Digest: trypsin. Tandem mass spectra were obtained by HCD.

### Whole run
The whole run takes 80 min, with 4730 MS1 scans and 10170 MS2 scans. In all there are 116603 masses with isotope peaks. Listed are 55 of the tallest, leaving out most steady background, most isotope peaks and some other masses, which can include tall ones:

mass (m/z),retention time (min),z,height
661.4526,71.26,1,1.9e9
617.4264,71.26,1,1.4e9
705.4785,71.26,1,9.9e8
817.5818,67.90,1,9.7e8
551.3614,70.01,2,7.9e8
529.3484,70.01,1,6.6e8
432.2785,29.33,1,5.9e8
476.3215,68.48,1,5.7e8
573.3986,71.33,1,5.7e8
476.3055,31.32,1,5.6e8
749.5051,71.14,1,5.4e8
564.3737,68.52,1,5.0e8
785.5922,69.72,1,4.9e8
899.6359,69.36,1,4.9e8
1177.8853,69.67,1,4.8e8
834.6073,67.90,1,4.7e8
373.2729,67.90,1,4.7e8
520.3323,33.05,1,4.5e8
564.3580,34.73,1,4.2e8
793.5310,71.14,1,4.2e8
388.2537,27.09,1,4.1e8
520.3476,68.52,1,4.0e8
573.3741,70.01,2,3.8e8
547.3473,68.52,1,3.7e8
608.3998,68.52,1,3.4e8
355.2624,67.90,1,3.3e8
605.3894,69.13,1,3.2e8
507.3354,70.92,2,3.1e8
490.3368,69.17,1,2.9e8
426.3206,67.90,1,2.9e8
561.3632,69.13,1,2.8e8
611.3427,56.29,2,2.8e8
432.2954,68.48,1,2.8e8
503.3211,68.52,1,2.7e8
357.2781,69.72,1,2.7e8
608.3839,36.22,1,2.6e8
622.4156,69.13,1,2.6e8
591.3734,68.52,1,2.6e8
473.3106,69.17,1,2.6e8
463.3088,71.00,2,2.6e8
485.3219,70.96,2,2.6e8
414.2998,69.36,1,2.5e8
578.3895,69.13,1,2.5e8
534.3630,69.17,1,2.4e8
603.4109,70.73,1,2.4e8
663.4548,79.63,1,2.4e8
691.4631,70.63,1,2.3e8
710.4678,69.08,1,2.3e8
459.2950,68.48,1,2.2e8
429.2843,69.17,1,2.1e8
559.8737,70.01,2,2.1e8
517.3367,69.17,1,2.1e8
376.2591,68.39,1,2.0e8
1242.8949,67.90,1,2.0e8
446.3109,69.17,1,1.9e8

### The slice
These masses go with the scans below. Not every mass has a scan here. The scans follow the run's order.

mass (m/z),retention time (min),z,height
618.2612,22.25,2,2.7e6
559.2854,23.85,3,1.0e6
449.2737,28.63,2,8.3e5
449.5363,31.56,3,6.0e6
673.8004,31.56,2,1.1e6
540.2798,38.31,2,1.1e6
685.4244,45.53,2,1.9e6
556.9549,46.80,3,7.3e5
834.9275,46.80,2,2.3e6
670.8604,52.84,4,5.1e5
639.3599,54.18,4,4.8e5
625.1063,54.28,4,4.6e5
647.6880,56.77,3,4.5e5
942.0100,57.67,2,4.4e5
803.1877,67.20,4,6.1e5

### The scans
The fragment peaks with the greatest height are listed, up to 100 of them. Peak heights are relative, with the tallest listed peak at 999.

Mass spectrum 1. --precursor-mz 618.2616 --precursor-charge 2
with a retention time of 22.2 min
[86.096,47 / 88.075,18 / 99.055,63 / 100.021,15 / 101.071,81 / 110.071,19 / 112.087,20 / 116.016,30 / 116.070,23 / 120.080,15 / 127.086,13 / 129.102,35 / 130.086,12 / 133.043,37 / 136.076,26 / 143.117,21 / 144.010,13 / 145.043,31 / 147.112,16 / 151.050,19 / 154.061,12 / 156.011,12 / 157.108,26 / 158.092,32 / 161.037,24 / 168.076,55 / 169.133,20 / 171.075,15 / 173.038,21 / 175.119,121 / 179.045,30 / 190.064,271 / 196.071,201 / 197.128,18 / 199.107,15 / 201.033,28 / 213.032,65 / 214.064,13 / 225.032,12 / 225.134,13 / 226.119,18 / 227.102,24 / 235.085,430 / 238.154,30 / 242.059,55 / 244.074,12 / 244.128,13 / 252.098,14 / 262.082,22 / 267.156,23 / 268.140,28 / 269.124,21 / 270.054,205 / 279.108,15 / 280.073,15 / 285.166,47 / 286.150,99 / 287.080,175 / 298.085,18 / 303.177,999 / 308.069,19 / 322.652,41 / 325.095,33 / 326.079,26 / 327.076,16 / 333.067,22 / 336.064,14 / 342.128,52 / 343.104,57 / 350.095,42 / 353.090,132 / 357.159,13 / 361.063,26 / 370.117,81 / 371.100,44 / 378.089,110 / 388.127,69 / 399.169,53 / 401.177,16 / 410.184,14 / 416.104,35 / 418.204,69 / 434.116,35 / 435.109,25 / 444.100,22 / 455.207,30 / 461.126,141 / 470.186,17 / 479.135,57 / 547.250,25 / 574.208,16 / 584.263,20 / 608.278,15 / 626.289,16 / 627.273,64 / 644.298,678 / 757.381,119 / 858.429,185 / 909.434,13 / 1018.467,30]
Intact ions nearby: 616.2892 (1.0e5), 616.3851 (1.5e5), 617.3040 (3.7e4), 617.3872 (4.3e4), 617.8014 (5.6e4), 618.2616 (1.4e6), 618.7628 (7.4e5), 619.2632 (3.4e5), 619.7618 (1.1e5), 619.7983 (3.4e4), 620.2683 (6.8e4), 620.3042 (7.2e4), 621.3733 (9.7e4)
Rank 1: [+57.0215]-C[+57.0215]C[+57.0215]TLPEDQR, highly likely, 90%
Assigned peaks: 303.177 -> y2, 644.298 -> y5, 190.064 -> a1, 858.429 -> y7, 461.126 -> b3-H2O, 175.119 -> y1, 757.381 -> y6, 378.089 -> b2, 286.150 -> y2-NH3, 101.071 -> immonium Q, 418.204 -> y3, 627.273 -> y5-NH3, 479.135 -> b3, 342.128 -> int. PED, 285.166 -> y2-H2O, 86.096 -> immonium L/I, 350.095 -> a2, 322.652 -> y5²⁺, 133.043 -> immonium C(cam), 158.092 -> y1-NH3, 1018.467 -> y8, 157.108 -> y1-H2O, 547.250 -> y4, 227.102 -> int. PE, 262.082 -> int. C[+57.0215]T, 112.087 -> immonium R-NH3, 470.186 -> int. PEDQ, 401.177 -> y3-NH3, 574.208 -> b4-H2O, 626.289 -> y5-H2O, 199.107 -> int. PE-CO, 244.074 -> int. C[+57.0215]T-H2O

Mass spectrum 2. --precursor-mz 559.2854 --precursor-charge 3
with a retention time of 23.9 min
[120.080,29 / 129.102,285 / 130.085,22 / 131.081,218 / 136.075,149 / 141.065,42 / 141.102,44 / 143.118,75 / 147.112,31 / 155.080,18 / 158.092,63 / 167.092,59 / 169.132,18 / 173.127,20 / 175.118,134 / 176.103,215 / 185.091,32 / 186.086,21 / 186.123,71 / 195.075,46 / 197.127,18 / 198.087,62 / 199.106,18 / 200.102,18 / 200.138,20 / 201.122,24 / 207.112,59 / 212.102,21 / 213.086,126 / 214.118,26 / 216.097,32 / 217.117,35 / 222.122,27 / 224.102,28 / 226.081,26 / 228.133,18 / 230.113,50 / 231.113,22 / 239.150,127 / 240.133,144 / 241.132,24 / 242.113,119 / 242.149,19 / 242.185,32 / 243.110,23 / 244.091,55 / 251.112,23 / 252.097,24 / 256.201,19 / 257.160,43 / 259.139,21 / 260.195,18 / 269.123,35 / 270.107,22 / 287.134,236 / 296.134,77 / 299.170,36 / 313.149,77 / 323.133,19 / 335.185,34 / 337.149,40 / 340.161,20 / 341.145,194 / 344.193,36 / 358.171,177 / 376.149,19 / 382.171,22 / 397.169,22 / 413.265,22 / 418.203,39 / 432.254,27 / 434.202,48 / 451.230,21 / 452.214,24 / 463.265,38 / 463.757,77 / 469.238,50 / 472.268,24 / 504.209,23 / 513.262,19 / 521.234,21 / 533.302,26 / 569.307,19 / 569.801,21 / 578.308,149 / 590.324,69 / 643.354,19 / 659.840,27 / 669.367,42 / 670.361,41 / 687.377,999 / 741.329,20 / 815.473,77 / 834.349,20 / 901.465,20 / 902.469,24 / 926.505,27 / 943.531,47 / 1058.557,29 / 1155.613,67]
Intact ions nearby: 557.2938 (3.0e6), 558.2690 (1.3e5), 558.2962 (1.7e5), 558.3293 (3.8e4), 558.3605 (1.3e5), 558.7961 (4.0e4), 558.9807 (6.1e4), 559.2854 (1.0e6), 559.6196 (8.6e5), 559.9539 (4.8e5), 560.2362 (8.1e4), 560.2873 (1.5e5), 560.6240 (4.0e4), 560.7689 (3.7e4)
Rank 1: [+57.0215]-TQAYPDQKPGTSGLR, more likely than not, 65% or something unlisted, less likely, 35%
Assigned peaks: 687.377 -> y7, 287.134 -> b2, 131.081 -> a1, 341.145 -> b3-NH3, 358.171 -> b3, 136.075 -> immonium Y, 578.308 -> y11²⁺, 175.118 -> y1, 213.086 -> int. PD, 463.757 -> y9-NH3²⁺, 815.473 -> y8, 590.324 -> y6, 1155.613 -> y11, 158.092 -> y1-NH3, 244.091 -> int. DQ, 469.238 -> int. PDQK, 943.531 -> y9, 257.160 -> int. QK, 669.367 -> y7-H2O, 463.265 -> y9-H2O²⁺, 344.193 -> y7²⁺, 269.123 -> b2-H2O, 335.185 -> y7-H2O²⁺, 185.091 -> int. PD-CO, 216.097 -> int. DQ-CO, 1058.557 -> y10, 432.254 -> y4, 659.840 -> y12²⁺, 926.505 -> y9-NH3, 533.302 -> y5, 472.268 -> y9²⁺, 504.209 -> b4-NH3, 270.107 -> b2-NH3, 259.139 -> a2, 521.234 -> b4, 569.801 -> y11-NH3²⁺, 340.161 -> b3-H2O, 376.149 -> int. YPD, 513.262 -> int. PGTSGL, 569.307 -> y11-H2O²⁺, 155.080 -> int. PG, 200.102 -> int. QA

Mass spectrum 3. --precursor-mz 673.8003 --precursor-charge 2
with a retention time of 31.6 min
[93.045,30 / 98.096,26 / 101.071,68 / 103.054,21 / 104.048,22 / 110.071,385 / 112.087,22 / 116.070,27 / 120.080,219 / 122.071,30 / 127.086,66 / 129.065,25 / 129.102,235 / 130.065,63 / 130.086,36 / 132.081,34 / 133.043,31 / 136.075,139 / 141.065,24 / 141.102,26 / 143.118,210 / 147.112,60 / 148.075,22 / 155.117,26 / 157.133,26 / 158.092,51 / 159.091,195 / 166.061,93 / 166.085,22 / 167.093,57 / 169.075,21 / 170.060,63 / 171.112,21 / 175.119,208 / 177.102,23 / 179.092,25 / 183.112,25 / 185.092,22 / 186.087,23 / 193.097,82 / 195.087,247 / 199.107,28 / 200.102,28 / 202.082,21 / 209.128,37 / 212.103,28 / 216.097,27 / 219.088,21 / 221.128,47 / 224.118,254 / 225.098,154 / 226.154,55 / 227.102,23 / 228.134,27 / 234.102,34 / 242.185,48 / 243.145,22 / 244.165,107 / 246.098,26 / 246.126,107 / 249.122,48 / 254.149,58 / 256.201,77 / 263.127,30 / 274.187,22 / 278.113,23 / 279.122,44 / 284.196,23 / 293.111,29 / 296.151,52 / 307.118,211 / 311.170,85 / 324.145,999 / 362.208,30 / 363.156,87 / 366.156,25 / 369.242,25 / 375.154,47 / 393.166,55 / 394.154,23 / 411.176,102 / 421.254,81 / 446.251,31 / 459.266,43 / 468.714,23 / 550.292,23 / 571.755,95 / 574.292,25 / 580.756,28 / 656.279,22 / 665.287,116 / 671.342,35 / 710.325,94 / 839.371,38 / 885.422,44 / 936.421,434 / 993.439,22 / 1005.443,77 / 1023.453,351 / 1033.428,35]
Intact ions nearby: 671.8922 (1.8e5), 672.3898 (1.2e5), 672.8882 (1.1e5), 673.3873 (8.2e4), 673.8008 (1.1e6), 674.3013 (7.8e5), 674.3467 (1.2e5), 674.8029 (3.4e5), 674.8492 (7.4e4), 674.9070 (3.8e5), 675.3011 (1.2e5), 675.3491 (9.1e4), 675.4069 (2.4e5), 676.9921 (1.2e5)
Rank 1: WHSPEC[+57.0215]EFVR, almost certain, 99%
Assigned peaks: 324.145 -> b2, 936.421 -> y7, 110.071 -> immonium H, 1023.453 -> y8, 120.080 -> immonium F, 175.119 -> y1, 159.091 -> immonium W, 225.098 -> int. HS, 665.287 -> precursor-NH3²⁺, 411.176 -> b3, 571.755 -> y9-H2O²⁺, 710.325 -> y5, 421.254 -> y3, 1005.443 -> y8-H2O, 393.166 -> b3-H2O, 296.151 -> a2, 158.092 -> y1-NH3, 839.371 -> y6, 133.043 -> immonium C(cam), 199.107 -> int. PE-CO, 580.756 -> y9²⁺, 227.102 -> int. PE, 468.714 -> y7²⁺, 550.292 -> y4, 274.187 -> y2, 185.092 -> int. SP, 112.087 -> immonium R-NH3

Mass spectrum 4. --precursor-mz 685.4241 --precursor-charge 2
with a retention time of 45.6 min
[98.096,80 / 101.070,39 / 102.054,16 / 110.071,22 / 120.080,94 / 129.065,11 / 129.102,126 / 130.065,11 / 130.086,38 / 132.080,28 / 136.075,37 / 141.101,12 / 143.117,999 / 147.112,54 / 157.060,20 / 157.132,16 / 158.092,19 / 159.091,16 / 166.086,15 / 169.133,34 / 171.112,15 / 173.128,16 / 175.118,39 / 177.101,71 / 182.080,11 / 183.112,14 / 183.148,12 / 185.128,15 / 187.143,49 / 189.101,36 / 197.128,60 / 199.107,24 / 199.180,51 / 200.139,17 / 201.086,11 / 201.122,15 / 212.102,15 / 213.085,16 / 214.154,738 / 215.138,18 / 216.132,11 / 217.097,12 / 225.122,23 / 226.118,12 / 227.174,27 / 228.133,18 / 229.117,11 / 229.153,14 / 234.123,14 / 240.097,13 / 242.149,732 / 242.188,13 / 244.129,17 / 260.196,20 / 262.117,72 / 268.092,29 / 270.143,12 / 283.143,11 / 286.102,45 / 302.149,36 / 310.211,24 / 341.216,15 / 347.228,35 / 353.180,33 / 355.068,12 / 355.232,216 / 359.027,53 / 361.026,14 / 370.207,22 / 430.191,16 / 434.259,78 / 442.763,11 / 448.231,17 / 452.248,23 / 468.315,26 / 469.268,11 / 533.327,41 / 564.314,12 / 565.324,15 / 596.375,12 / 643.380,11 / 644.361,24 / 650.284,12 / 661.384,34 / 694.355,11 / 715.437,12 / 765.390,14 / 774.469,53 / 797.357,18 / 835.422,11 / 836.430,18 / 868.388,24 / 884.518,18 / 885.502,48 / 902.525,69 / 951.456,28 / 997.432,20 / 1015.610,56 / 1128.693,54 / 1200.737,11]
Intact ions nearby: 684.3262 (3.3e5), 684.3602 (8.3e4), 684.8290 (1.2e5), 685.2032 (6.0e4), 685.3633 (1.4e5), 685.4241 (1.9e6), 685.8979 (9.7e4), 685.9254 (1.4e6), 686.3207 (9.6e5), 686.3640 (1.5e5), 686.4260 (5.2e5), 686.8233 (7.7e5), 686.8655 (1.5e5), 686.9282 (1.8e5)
Rank 1: [+57.0215]-LALIQLQVSSIK, highly likely, 90%
Assigned peaks: 143.117 -> a1, 214.154 -> a2, 242.149 -> b2, 355.232 -> b3, 129.102 -> y1-H2O, 434.259 -> y4, 902.525 -> y8, 1015.610 -> y9, 1128.693 -> y10, 147.112 -> y1, 774.469 -> y7, 199.180 -> int. LI-CO, 885.502 -> y8-NH3, 533.327 -> y5, 101.070 -> immonium Q, 130.086 -> y1-NH3, 347.228 -> y3, 661.384 -> y6, 227.174 -> int. LI, 468.315 -> b4, 644.361 -> y6-NH3, 370.207 -> int. QLQ, 260.196 -> y2, 884.518 -> y8-H2O, 228.133 -> int. QV, 200.139 -> int. QV-CO, 173.128 -> int. SI-CO, 157.132 -> int. AL-CO, 341.216 -> int. LQV, 185.128 -> int. AL, 201.122 -> int. SI, 171.112 -> b1, 183.112 -> int. SI-H2O, 242.188 -> y2-H2O, 596.375 -> b5, 643.380 -> y6-H2O, 442.763 -> y8-H2O²⁺

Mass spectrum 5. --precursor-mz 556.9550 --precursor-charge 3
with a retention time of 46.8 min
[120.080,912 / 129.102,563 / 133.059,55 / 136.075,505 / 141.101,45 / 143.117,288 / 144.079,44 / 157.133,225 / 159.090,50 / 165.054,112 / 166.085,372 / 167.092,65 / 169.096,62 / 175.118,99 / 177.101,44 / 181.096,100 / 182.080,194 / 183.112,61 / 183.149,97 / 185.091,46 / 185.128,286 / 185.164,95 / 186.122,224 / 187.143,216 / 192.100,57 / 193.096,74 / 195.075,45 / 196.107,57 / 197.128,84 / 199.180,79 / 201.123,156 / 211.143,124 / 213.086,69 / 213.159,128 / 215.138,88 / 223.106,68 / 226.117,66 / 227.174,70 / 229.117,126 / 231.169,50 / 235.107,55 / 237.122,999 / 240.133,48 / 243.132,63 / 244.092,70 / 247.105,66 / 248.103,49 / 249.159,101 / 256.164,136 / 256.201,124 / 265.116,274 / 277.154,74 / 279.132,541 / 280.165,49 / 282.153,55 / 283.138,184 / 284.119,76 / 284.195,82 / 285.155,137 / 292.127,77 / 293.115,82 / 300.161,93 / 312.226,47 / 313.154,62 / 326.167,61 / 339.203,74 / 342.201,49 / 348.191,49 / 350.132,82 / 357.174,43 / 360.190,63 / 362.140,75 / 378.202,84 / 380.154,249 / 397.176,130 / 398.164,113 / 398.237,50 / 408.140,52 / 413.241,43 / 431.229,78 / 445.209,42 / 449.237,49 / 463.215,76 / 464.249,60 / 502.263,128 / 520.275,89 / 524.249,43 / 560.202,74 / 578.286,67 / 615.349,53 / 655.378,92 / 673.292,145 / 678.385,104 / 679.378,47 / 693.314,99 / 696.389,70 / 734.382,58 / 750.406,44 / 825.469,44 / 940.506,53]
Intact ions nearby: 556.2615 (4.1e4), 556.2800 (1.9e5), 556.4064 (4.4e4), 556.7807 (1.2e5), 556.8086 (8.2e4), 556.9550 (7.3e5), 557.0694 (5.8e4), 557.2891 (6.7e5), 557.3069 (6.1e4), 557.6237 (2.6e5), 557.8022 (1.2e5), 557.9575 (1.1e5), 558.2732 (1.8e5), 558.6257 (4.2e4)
Rank 1: TYLAALETLDNGKPY, almost certain, 99%
Assigned peaks: 237.122 -> a2, 279.132 -> y2, 136.075 -> immonium Y, 265.116 -> b2, 182.080 -> y1, 256.164 -> int. LAA, 502.263 -> b5-H2O, 693.314 -> y6, 520.275 -> b5, 378.202 -> b3, 431.229 -> b4-H2O, 578.286 -> y5, 247.105 -> b2-H2O, 360.190 -> b3-H2O, 464.249 -> y4, 615.349 -> b6-H2O, 348.191 -> int. YLA, 449.237 -> b4

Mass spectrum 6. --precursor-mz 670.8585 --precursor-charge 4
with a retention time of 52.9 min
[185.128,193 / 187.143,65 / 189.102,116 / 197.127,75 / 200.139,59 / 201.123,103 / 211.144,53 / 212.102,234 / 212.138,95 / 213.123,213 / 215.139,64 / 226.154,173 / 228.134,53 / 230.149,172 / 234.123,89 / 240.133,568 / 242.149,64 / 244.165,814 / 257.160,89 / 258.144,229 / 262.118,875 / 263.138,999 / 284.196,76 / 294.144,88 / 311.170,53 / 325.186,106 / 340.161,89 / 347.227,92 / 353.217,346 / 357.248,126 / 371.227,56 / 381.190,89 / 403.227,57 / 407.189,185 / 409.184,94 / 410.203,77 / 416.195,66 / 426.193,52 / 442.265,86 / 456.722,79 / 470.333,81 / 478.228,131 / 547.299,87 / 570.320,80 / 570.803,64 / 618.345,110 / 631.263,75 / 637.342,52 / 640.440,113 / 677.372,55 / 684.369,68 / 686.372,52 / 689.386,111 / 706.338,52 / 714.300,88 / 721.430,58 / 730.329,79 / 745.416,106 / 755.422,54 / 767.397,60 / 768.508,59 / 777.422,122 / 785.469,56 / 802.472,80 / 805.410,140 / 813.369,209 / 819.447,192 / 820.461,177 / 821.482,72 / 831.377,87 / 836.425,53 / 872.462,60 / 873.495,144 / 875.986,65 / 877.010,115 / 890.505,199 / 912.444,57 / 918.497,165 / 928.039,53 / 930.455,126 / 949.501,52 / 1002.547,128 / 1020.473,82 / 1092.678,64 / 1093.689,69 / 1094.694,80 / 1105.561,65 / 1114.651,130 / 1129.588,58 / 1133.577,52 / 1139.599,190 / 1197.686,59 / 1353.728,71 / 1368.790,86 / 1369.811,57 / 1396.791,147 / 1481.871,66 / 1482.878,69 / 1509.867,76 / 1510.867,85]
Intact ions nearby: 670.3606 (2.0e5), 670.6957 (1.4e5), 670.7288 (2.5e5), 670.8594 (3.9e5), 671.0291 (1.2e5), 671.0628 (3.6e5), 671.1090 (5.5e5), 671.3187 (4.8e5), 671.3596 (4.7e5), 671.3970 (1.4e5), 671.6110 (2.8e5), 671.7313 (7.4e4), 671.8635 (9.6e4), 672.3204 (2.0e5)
Rank 1: [+57.0215]-SKDDQVTVIGAGVTLHEALAAAESLK, about even, 50% or SKD[+57.0215]DQVTVIGAGVTLHEALAAAESLK, less likely, 5% or SKDD[+57.0215]QVTVIGAGVTLHEALAAAESLK, less likely, 5% or something unlisted, about even, 40%
Assigned peaks, assuming the first: 813.369 -> b7-H2O, 819.447 -> y17²⁺, 1139.599 -> y11, 407.189 -> b7-H2O²⁺, 873.495 -> y9, 1002.547 -> y10, 930.455 -> b8, 689.386 -> y7, 618.345 -> y6, 347.227 -> y3, 831.377 -> b7, 547.299 -> y5, 802.472 -> y8, 730.329 -> b6, 456.722 -> b8-H2O²⁺, 631.263 -> b5, 1353.728 -> y13, 416.195 -> b7²⁺, 875.986 -> y18²⁺, 912.444 -> b8-H2O, 677.372 -> y13²⁺, 755.422 -> y15²⁺

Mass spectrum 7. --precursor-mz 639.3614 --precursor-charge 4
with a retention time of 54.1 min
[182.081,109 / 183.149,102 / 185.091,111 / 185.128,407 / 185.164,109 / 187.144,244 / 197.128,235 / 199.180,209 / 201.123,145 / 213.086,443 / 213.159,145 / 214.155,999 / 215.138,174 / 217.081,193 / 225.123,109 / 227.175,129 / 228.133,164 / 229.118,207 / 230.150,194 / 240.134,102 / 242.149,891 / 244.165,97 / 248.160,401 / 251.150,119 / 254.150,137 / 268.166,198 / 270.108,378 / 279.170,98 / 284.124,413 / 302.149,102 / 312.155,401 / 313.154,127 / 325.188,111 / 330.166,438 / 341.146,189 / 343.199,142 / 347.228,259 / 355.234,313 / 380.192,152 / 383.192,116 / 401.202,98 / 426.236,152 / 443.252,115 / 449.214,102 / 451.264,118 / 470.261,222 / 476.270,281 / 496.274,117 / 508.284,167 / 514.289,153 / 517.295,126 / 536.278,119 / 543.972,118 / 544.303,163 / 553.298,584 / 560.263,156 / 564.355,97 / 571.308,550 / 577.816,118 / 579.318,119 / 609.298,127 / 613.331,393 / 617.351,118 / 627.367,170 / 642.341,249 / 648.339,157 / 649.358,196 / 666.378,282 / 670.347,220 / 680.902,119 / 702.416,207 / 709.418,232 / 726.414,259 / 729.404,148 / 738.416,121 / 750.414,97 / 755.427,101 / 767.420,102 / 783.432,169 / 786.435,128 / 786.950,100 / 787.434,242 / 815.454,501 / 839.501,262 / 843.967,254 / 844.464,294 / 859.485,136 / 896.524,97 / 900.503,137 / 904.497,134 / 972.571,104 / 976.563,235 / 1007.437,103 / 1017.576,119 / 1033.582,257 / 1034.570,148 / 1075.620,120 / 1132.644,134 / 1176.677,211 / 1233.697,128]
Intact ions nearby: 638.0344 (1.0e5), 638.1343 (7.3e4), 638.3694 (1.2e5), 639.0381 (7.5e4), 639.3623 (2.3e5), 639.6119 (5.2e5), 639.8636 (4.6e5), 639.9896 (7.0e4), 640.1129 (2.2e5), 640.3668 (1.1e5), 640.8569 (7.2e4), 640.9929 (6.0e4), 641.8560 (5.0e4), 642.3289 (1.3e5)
Rank 1: [+57.0215]-ALLDTLQLGPDALTVHLIHEVTK, about even, 55% or ALLDTLQLGPDALTVH[+57.0215]LIHEVTK, less likely, 15% or something unlisted, less likely, 30%
Assigned peaks, assuming the first: 214.155 -> a2, 242.149 -> b2, 553.298 -> b5-H2O, 571.308 -> b5, 815.454 -> y15²⁺, 330.166 -> int. LDT, 284.124 -> int. PDA, 248.160 -> y2, 312.155 -> int. LDT-H2O, 613.331 -> y5, 270.108 -> int. GPD, 355.234 -> b3, 666.378 -> b6-H2O, 476.270 -> y4, 839.501 -> y7, 726.414 -> y6, 347.228 -> y3, 976.563 -> y8, 470.261 -> b4, 1176.677 -> y10, 268.166 -> int. LGP, 230.150 -> y2-H2O, 341.146 -> int. GPDA, 544.303 -> y15³⁺ iso1, 380.192 -> int. IHE, 1034.570 -> y19-NH3²⁺, 729.404 -> y13-H2O²⁺, 343.199 -> int. TLQ, 738.416 -> y13²⁺, 1075.620 -> y9, 680.902 -> y12²⁺, 543.972 -> y15³⁺, 451.264 -> int. LTVH, 383.192 -> int. LGPD, 443.252 -> int. LLDT, 325.188 -> int. TLQ-H2O, 786.950 -> y14²⁺, 401.202 -> int. DALT

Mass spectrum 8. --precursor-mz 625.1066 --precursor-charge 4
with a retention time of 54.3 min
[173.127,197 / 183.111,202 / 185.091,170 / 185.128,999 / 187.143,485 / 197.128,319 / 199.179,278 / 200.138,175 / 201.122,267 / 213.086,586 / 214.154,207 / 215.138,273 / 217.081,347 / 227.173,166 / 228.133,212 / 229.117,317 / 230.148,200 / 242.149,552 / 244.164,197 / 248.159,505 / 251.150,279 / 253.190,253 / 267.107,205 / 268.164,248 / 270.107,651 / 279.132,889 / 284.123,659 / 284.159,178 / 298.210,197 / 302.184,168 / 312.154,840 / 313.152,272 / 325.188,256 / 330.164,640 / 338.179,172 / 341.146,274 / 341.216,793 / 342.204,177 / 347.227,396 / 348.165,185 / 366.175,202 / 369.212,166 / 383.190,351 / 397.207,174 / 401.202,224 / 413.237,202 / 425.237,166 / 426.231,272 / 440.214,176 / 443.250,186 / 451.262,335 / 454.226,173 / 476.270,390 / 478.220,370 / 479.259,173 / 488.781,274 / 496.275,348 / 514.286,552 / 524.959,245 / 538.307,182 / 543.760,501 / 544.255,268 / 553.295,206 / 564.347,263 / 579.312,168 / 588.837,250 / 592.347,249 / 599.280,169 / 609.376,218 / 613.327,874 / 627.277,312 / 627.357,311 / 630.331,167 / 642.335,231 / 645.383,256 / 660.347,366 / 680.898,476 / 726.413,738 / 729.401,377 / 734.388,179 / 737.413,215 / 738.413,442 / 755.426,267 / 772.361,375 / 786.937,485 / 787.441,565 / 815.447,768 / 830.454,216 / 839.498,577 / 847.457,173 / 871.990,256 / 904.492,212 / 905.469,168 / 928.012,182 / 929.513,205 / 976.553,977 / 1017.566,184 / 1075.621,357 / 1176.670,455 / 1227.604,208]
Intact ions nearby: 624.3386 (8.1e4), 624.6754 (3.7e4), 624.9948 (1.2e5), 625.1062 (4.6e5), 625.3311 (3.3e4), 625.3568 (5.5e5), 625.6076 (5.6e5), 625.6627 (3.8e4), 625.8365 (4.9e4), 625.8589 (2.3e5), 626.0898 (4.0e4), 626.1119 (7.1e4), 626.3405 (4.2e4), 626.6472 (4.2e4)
Rank 1: ALLDTLQLGPDALTVHLIHEVTK, almost certain, 99%
Assigned peaks: 185.128 -> b2, 976.553 -> y8, 613.327 -> y5, 312.154 -> int. LDT-H2O, 815.447 -> y15²⁺, 726.413 -> y6, 284.123 -> int. PDA, 270.107 -> int. GPD, 330.164 -> int. LDT, 839.498 -> y7, 787.441 -> y14²⁺ iso1, 514.286 -> b5, 248.159 -> y2, 786.937 -> y14²⁺, 680.898 -> y12²⁺, 1176.670 -> y10, 738.413 -> y13²⁺, 347.227 -> y3, 476.270 -> y4, 729.401 -> y13-H2O²⁺, 1075.621 -> y9, 383.190 -> int. LGPD, 496.275 -> b5-H2O, 451.262 -> int. LTVH, 341.146 -> int. GPDA, 488.781 -> y8²⁺, 755.426 -> b7, 871.990 -> y16²⁺, 645.383 -> y11²⁺, 588.837 -> y10²⁺, 268.164 -> int. LGP, 524.959 -> y14³⁺, 401.202 -> int. DALT, 737.413 -> b7-H2O, 366.175 -> int. HEV, 413.237 -> b4, 230.148 -> y2-H2O, 298.210 -> b3, 443.250 -> int. LLDT, 348.165 -> int. HEV-H2O, 397.207 -> int. PDAL, 479.259 -> int. IHEV, 338.179 -> int. TVH

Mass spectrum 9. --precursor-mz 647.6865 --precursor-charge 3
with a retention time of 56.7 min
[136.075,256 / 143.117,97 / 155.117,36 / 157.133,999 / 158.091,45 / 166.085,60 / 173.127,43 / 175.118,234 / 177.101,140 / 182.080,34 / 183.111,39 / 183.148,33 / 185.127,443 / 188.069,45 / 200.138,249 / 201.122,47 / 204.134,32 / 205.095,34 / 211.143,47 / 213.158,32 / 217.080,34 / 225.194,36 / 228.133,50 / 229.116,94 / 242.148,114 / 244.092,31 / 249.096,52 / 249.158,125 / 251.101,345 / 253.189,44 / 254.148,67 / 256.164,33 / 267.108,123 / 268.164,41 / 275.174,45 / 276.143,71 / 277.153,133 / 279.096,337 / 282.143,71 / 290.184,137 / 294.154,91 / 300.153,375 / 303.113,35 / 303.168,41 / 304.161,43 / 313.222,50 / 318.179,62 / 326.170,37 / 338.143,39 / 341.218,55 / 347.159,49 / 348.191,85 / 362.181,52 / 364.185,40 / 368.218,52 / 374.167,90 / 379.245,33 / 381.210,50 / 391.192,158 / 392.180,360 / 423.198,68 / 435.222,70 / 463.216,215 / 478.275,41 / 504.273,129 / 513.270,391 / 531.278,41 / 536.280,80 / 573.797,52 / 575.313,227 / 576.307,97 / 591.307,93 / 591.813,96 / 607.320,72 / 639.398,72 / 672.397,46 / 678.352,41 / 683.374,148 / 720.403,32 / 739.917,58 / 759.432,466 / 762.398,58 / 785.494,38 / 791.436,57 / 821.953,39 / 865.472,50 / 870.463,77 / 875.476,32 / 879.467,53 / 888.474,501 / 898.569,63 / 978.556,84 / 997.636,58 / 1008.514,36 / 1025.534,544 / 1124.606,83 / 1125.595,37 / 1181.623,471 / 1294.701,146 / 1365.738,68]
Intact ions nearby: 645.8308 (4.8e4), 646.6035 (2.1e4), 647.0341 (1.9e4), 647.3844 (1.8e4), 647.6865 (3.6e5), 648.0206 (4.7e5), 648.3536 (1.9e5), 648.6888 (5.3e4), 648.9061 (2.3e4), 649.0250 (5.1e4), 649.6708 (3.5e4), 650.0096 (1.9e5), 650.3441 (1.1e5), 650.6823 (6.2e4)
Rank 1: ALDYLAIGVHELAAISER, almost certain, 99%
Assigned peaks: 157.133 -> a2, 1025.534 -> y9, 888.474 -> y8, 1181.623 -> y11, 759.432 -> y7, 185.127 -> b2, 513.270 -> y9²⁺, 300.153 -> b3, 392.180 -> int. LDY, 251.101 -> int. DY-CO, 279.096 -> int. DY, 136.075 -> immonium Y, 175.118 -> y1, 575.313 -> y5, 463.216 -> b4, 391.192 -> y3, 683.374 -> y13²⁺, 1294.701 -> y12, 277.153 -> int. YL, 504.273 -> y4, 249.158 -> int. YL-CO, 267.108 -> int. HE, 242.148 -> int. AIG, 591.813 -> b11²⁺, 229.116 -> int. LD, 294.154 -> int. GVH, 374.167 -> y3-NH3, 348.191 -> int. YLA, 1124.606 -> y10, 870.463 -> y8-H2O, 282.143 -> b3-H2O, 435.222 -> a4, 423.198 -> int. GVHE, 1365.738 -> y13, 739.917 -> y14²⁺, 341.218 -> int. AIGV, 249.096 -> int. HE-H2O, 201.122 -> int. IS, 158.091 -> y1-NH3, 173.127 -> int. IS-CO, 304.161 -> y2, 183.111 -> int. IS-H2O, 1008.514 -> y9-NH3, 217.080 -> int. SE, 256.164 -> int. LAA

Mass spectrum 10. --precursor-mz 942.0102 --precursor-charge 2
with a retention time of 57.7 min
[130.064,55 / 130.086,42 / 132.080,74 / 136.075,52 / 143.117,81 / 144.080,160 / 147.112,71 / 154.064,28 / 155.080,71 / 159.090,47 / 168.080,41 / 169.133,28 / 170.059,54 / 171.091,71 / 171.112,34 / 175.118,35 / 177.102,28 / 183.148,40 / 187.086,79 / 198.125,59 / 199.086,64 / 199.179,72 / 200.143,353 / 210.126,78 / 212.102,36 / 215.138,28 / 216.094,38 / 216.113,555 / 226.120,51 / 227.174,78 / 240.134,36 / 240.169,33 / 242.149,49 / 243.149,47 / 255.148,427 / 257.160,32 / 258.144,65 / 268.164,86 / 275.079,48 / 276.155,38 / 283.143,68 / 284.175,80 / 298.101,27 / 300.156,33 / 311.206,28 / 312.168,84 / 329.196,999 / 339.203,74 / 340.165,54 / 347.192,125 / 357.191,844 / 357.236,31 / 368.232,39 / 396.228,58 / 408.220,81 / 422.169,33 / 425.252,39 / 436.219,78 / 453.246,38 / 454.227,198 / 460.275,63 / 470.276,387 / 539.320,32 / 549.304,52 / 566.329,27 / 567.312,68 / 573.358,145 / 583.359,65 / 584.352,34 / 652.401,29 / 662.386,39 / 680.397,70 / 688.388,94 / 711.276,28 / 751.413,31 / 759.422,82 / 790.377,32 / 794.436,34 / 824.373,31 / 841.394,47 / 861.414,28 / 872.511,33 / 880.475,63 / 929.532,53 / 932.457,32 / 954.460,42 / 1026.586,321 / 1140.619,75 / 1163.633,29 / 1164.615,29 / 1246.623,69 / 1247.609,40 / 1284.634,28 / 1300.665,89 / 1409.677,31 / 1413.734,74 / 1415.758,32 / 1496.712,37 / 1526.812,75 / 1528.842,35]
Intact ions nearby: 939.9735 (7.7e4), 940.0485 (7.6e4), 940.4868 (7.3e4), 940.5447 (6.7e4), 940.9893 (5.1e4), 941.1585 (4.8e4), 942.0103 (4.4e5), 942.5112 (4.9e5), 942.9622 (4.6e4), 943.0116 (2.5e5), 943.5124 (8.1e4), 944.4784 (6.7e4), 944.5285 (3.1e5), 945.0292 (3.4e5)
Rank 1: [+57.0215]-WLLLC[+57.0215]NPGLADLIAEK, about even, 50% or something unlisted, about even, 50%
Assigned peaks: 329.196 -> a2, 357.191 -> b2, 216.113 -> a1, 470.276 -> b3, 1026.586 -> y10, 454.227 -> int. PGLAD, 573.358 -> y5, 347.192 -> y3, 688.388 -> y6, 1300.665 -> y12, 268.164 -> int. PGL, 759.422 -> y7, 143.117 -> int. GL-CO, 227.174 -> int. LL, 1140.619 -> y11, 1526.812 -> y14, 339.203 -> int. PGLA, 1413.734 -> y13, 199.179 -> int. LL-CO, 147.112 -> y1, 155.080 -> int. PG, 567.312 -> int. PGLADL, 583.359 -> b4, 258.144 -> y2-H2O, 460.275 -> y4, 929.532 -> y9, 242.149 -> int. GLA, 275.079 -> int. C[+57.0215]N, 159.090 -> immonium W, 130.086 -> y1-NH3, 276.155 -> y2, 212.102 -> int. NP, 171.112 -> int. GL, 300.156 -> int. LAD, 872.511 -> y8

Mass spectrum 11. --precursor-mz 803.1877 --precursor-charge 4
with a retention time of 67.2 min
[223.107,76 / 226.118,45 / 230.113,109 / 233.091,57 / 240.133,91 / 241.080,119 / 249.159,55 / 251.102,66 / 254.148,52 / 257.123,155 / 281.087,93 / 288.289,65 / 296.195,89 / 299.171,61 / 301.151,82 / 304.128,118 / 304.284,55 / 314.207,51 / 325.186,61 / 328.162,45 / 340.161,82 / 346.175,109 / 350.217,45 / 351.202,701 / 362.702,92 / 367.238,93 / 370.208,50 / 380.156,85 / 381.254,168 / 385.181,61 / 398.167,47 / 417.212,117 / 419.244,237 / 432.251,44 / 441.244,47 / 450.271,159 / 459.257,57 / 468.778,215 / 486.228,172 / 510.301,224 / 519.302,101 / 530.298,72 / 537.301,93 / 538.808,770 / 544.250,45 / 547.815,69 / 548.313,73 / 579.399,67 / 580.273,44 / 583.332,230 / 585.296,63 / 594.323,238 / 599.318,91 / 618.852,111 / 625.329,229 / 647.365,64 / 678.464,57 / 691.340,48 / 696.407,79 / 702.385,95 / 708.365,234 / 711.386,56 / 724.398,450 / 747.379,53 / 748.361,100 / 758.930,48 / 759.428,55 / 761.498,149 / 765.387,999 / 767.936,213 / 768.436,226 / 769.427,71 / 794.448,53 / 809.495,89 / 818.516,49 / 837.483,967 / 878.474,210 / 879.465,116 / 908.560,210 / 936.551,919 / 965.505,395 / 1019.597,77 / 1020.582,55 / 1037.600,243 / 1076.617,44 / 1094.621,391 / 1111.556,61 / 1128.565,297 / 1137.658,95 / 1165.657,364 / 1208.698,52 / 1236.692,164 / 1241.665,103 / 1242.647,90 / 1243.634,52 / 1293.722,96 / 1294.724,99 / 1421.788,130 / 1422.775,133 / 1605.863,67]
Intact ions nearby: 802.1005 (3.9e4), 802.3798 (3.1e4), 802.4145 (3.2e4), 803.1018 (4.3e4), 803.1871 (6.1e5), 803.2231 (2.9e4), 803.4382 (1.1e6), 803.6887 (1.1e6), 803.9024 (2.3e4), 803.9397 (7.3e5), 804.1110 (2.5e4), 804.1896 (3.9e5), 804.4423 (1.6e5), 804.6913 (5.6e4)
Rank 1: [+42.0106]-SEPIRVLVTGAAGQIAYSLLYSIGNGSVFGK, almost certain, 99%
Assigned peaks: 765.387 -> y8, 837.483 -> b7, 936.551 -> b8, 538.808 -> b10-H2O²⁺, 351.202 -> y3, 724.398 -> b6, 965.505 -> y10, 1094.621 -> b10, 1165.657 -> b11, 1128.565 -> y11, 1037.600 -> b9, 594.323 -> y6, 419.244 -> b7²⁺, 708.365 -> y7, 583.332 -> b11²⁺, 625.329 -> b5, 768.436 -> b15²⁺ iso1, 510.301 -> b9-H2O²⁺, 468.778 -> b8²⁺, 767.936 -> b15²⁺, 908.560 -> a8, 878.474 -> y9, 1236.692 -> b12, 450.271 -> y4, 257.123 -> int. AGQ, 1421.788 -> b14, 241.080 -> b2-H2O, 618.852 -> b12²⁺, 230.113 -> int. TGA, 346.175 -> y7-NH3²⁺, 1241.665 -> y12, 519.302 -> b9²⁺, 748.361 -> y8-NH3, 1294.724 -> b13 iso1, 1293.722 -> b13, 702.385 -> b14-H2O²⁺, 1137.658 -> a11, 537.301 -> y5, 362.702 -> b6²⁺, 296.195 -> int. LVT-H2O, 301.151 -> int. TGAA, 696.407 -> a6, 1019.597 -> b9-H2O, 223.107 -> int. YS-CO, 548.313 -> b10²⁺ iso1, 547.815 -> b10²⁺, 579.399 -> int. PIRVL, 251.102 -> int. YS, 647.365 -> b13²⁺, 299.171 -> int. GQI, 233.091 -> int. YS-H2O, 678.464 -> int. PIRVLV, 711.386 -> b14²⁺, 1020.582 -> b9-NH3, 759.428 -> b15-NH3²⁺, 794.448 -> b16-H2O²⁺, 747.379 -> y8-H2O, 1208.698 -> a12, 314.207 -> int. LVT, 370.208 -> int. AGQI, 691.340 -> y7-NH3, 758.930 -> b15-H2O²⁺, 328.162 -> int. AAGQ, 1076.617 -> b10-H2O

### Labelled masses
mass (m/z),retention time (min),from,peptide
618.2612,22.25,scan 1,[+57.0215]-C[+57.0215]C[+57.0215]TLPEDQR
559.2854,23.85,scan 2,[+57.0215]-TQAYPDQKPGTSGLR (uncertain)
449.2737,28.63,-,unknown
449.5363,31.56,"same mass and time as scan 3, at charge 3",WHSPEC[+57.0215]EFVR
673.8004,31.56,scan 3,WHSPEC[+57.0215]EFVR
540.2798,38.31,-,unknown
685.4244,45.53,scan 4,[+57.0215]-LALIQLQVSSIK
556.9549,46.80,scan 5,TYLAALETLDNGKPY
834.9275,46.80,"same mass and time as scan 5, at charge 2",TYLAALETLDNGKPY
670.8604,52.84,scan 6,[+57.0215]-SKDDQVTVIGAGVTLHEALAAAESLK (only a guess)
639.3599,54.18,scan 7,[+57.0215]-ALLDTLQLGPDALTVHLIHEVTK (uncertain)
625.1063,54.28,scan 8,ALLDTLQLGPDALTVHLIHEVTK
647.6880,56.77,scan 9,ALDYLAIGVHELAAISER
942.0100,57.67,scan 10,[+57.0215]-WLLLC[+57.0215]NPGLADLIAEK (uncertain)
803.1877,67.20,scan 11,[+42.0106]-SEPIRVLVTGAAGQIAYSLLYSIGNGSVFGK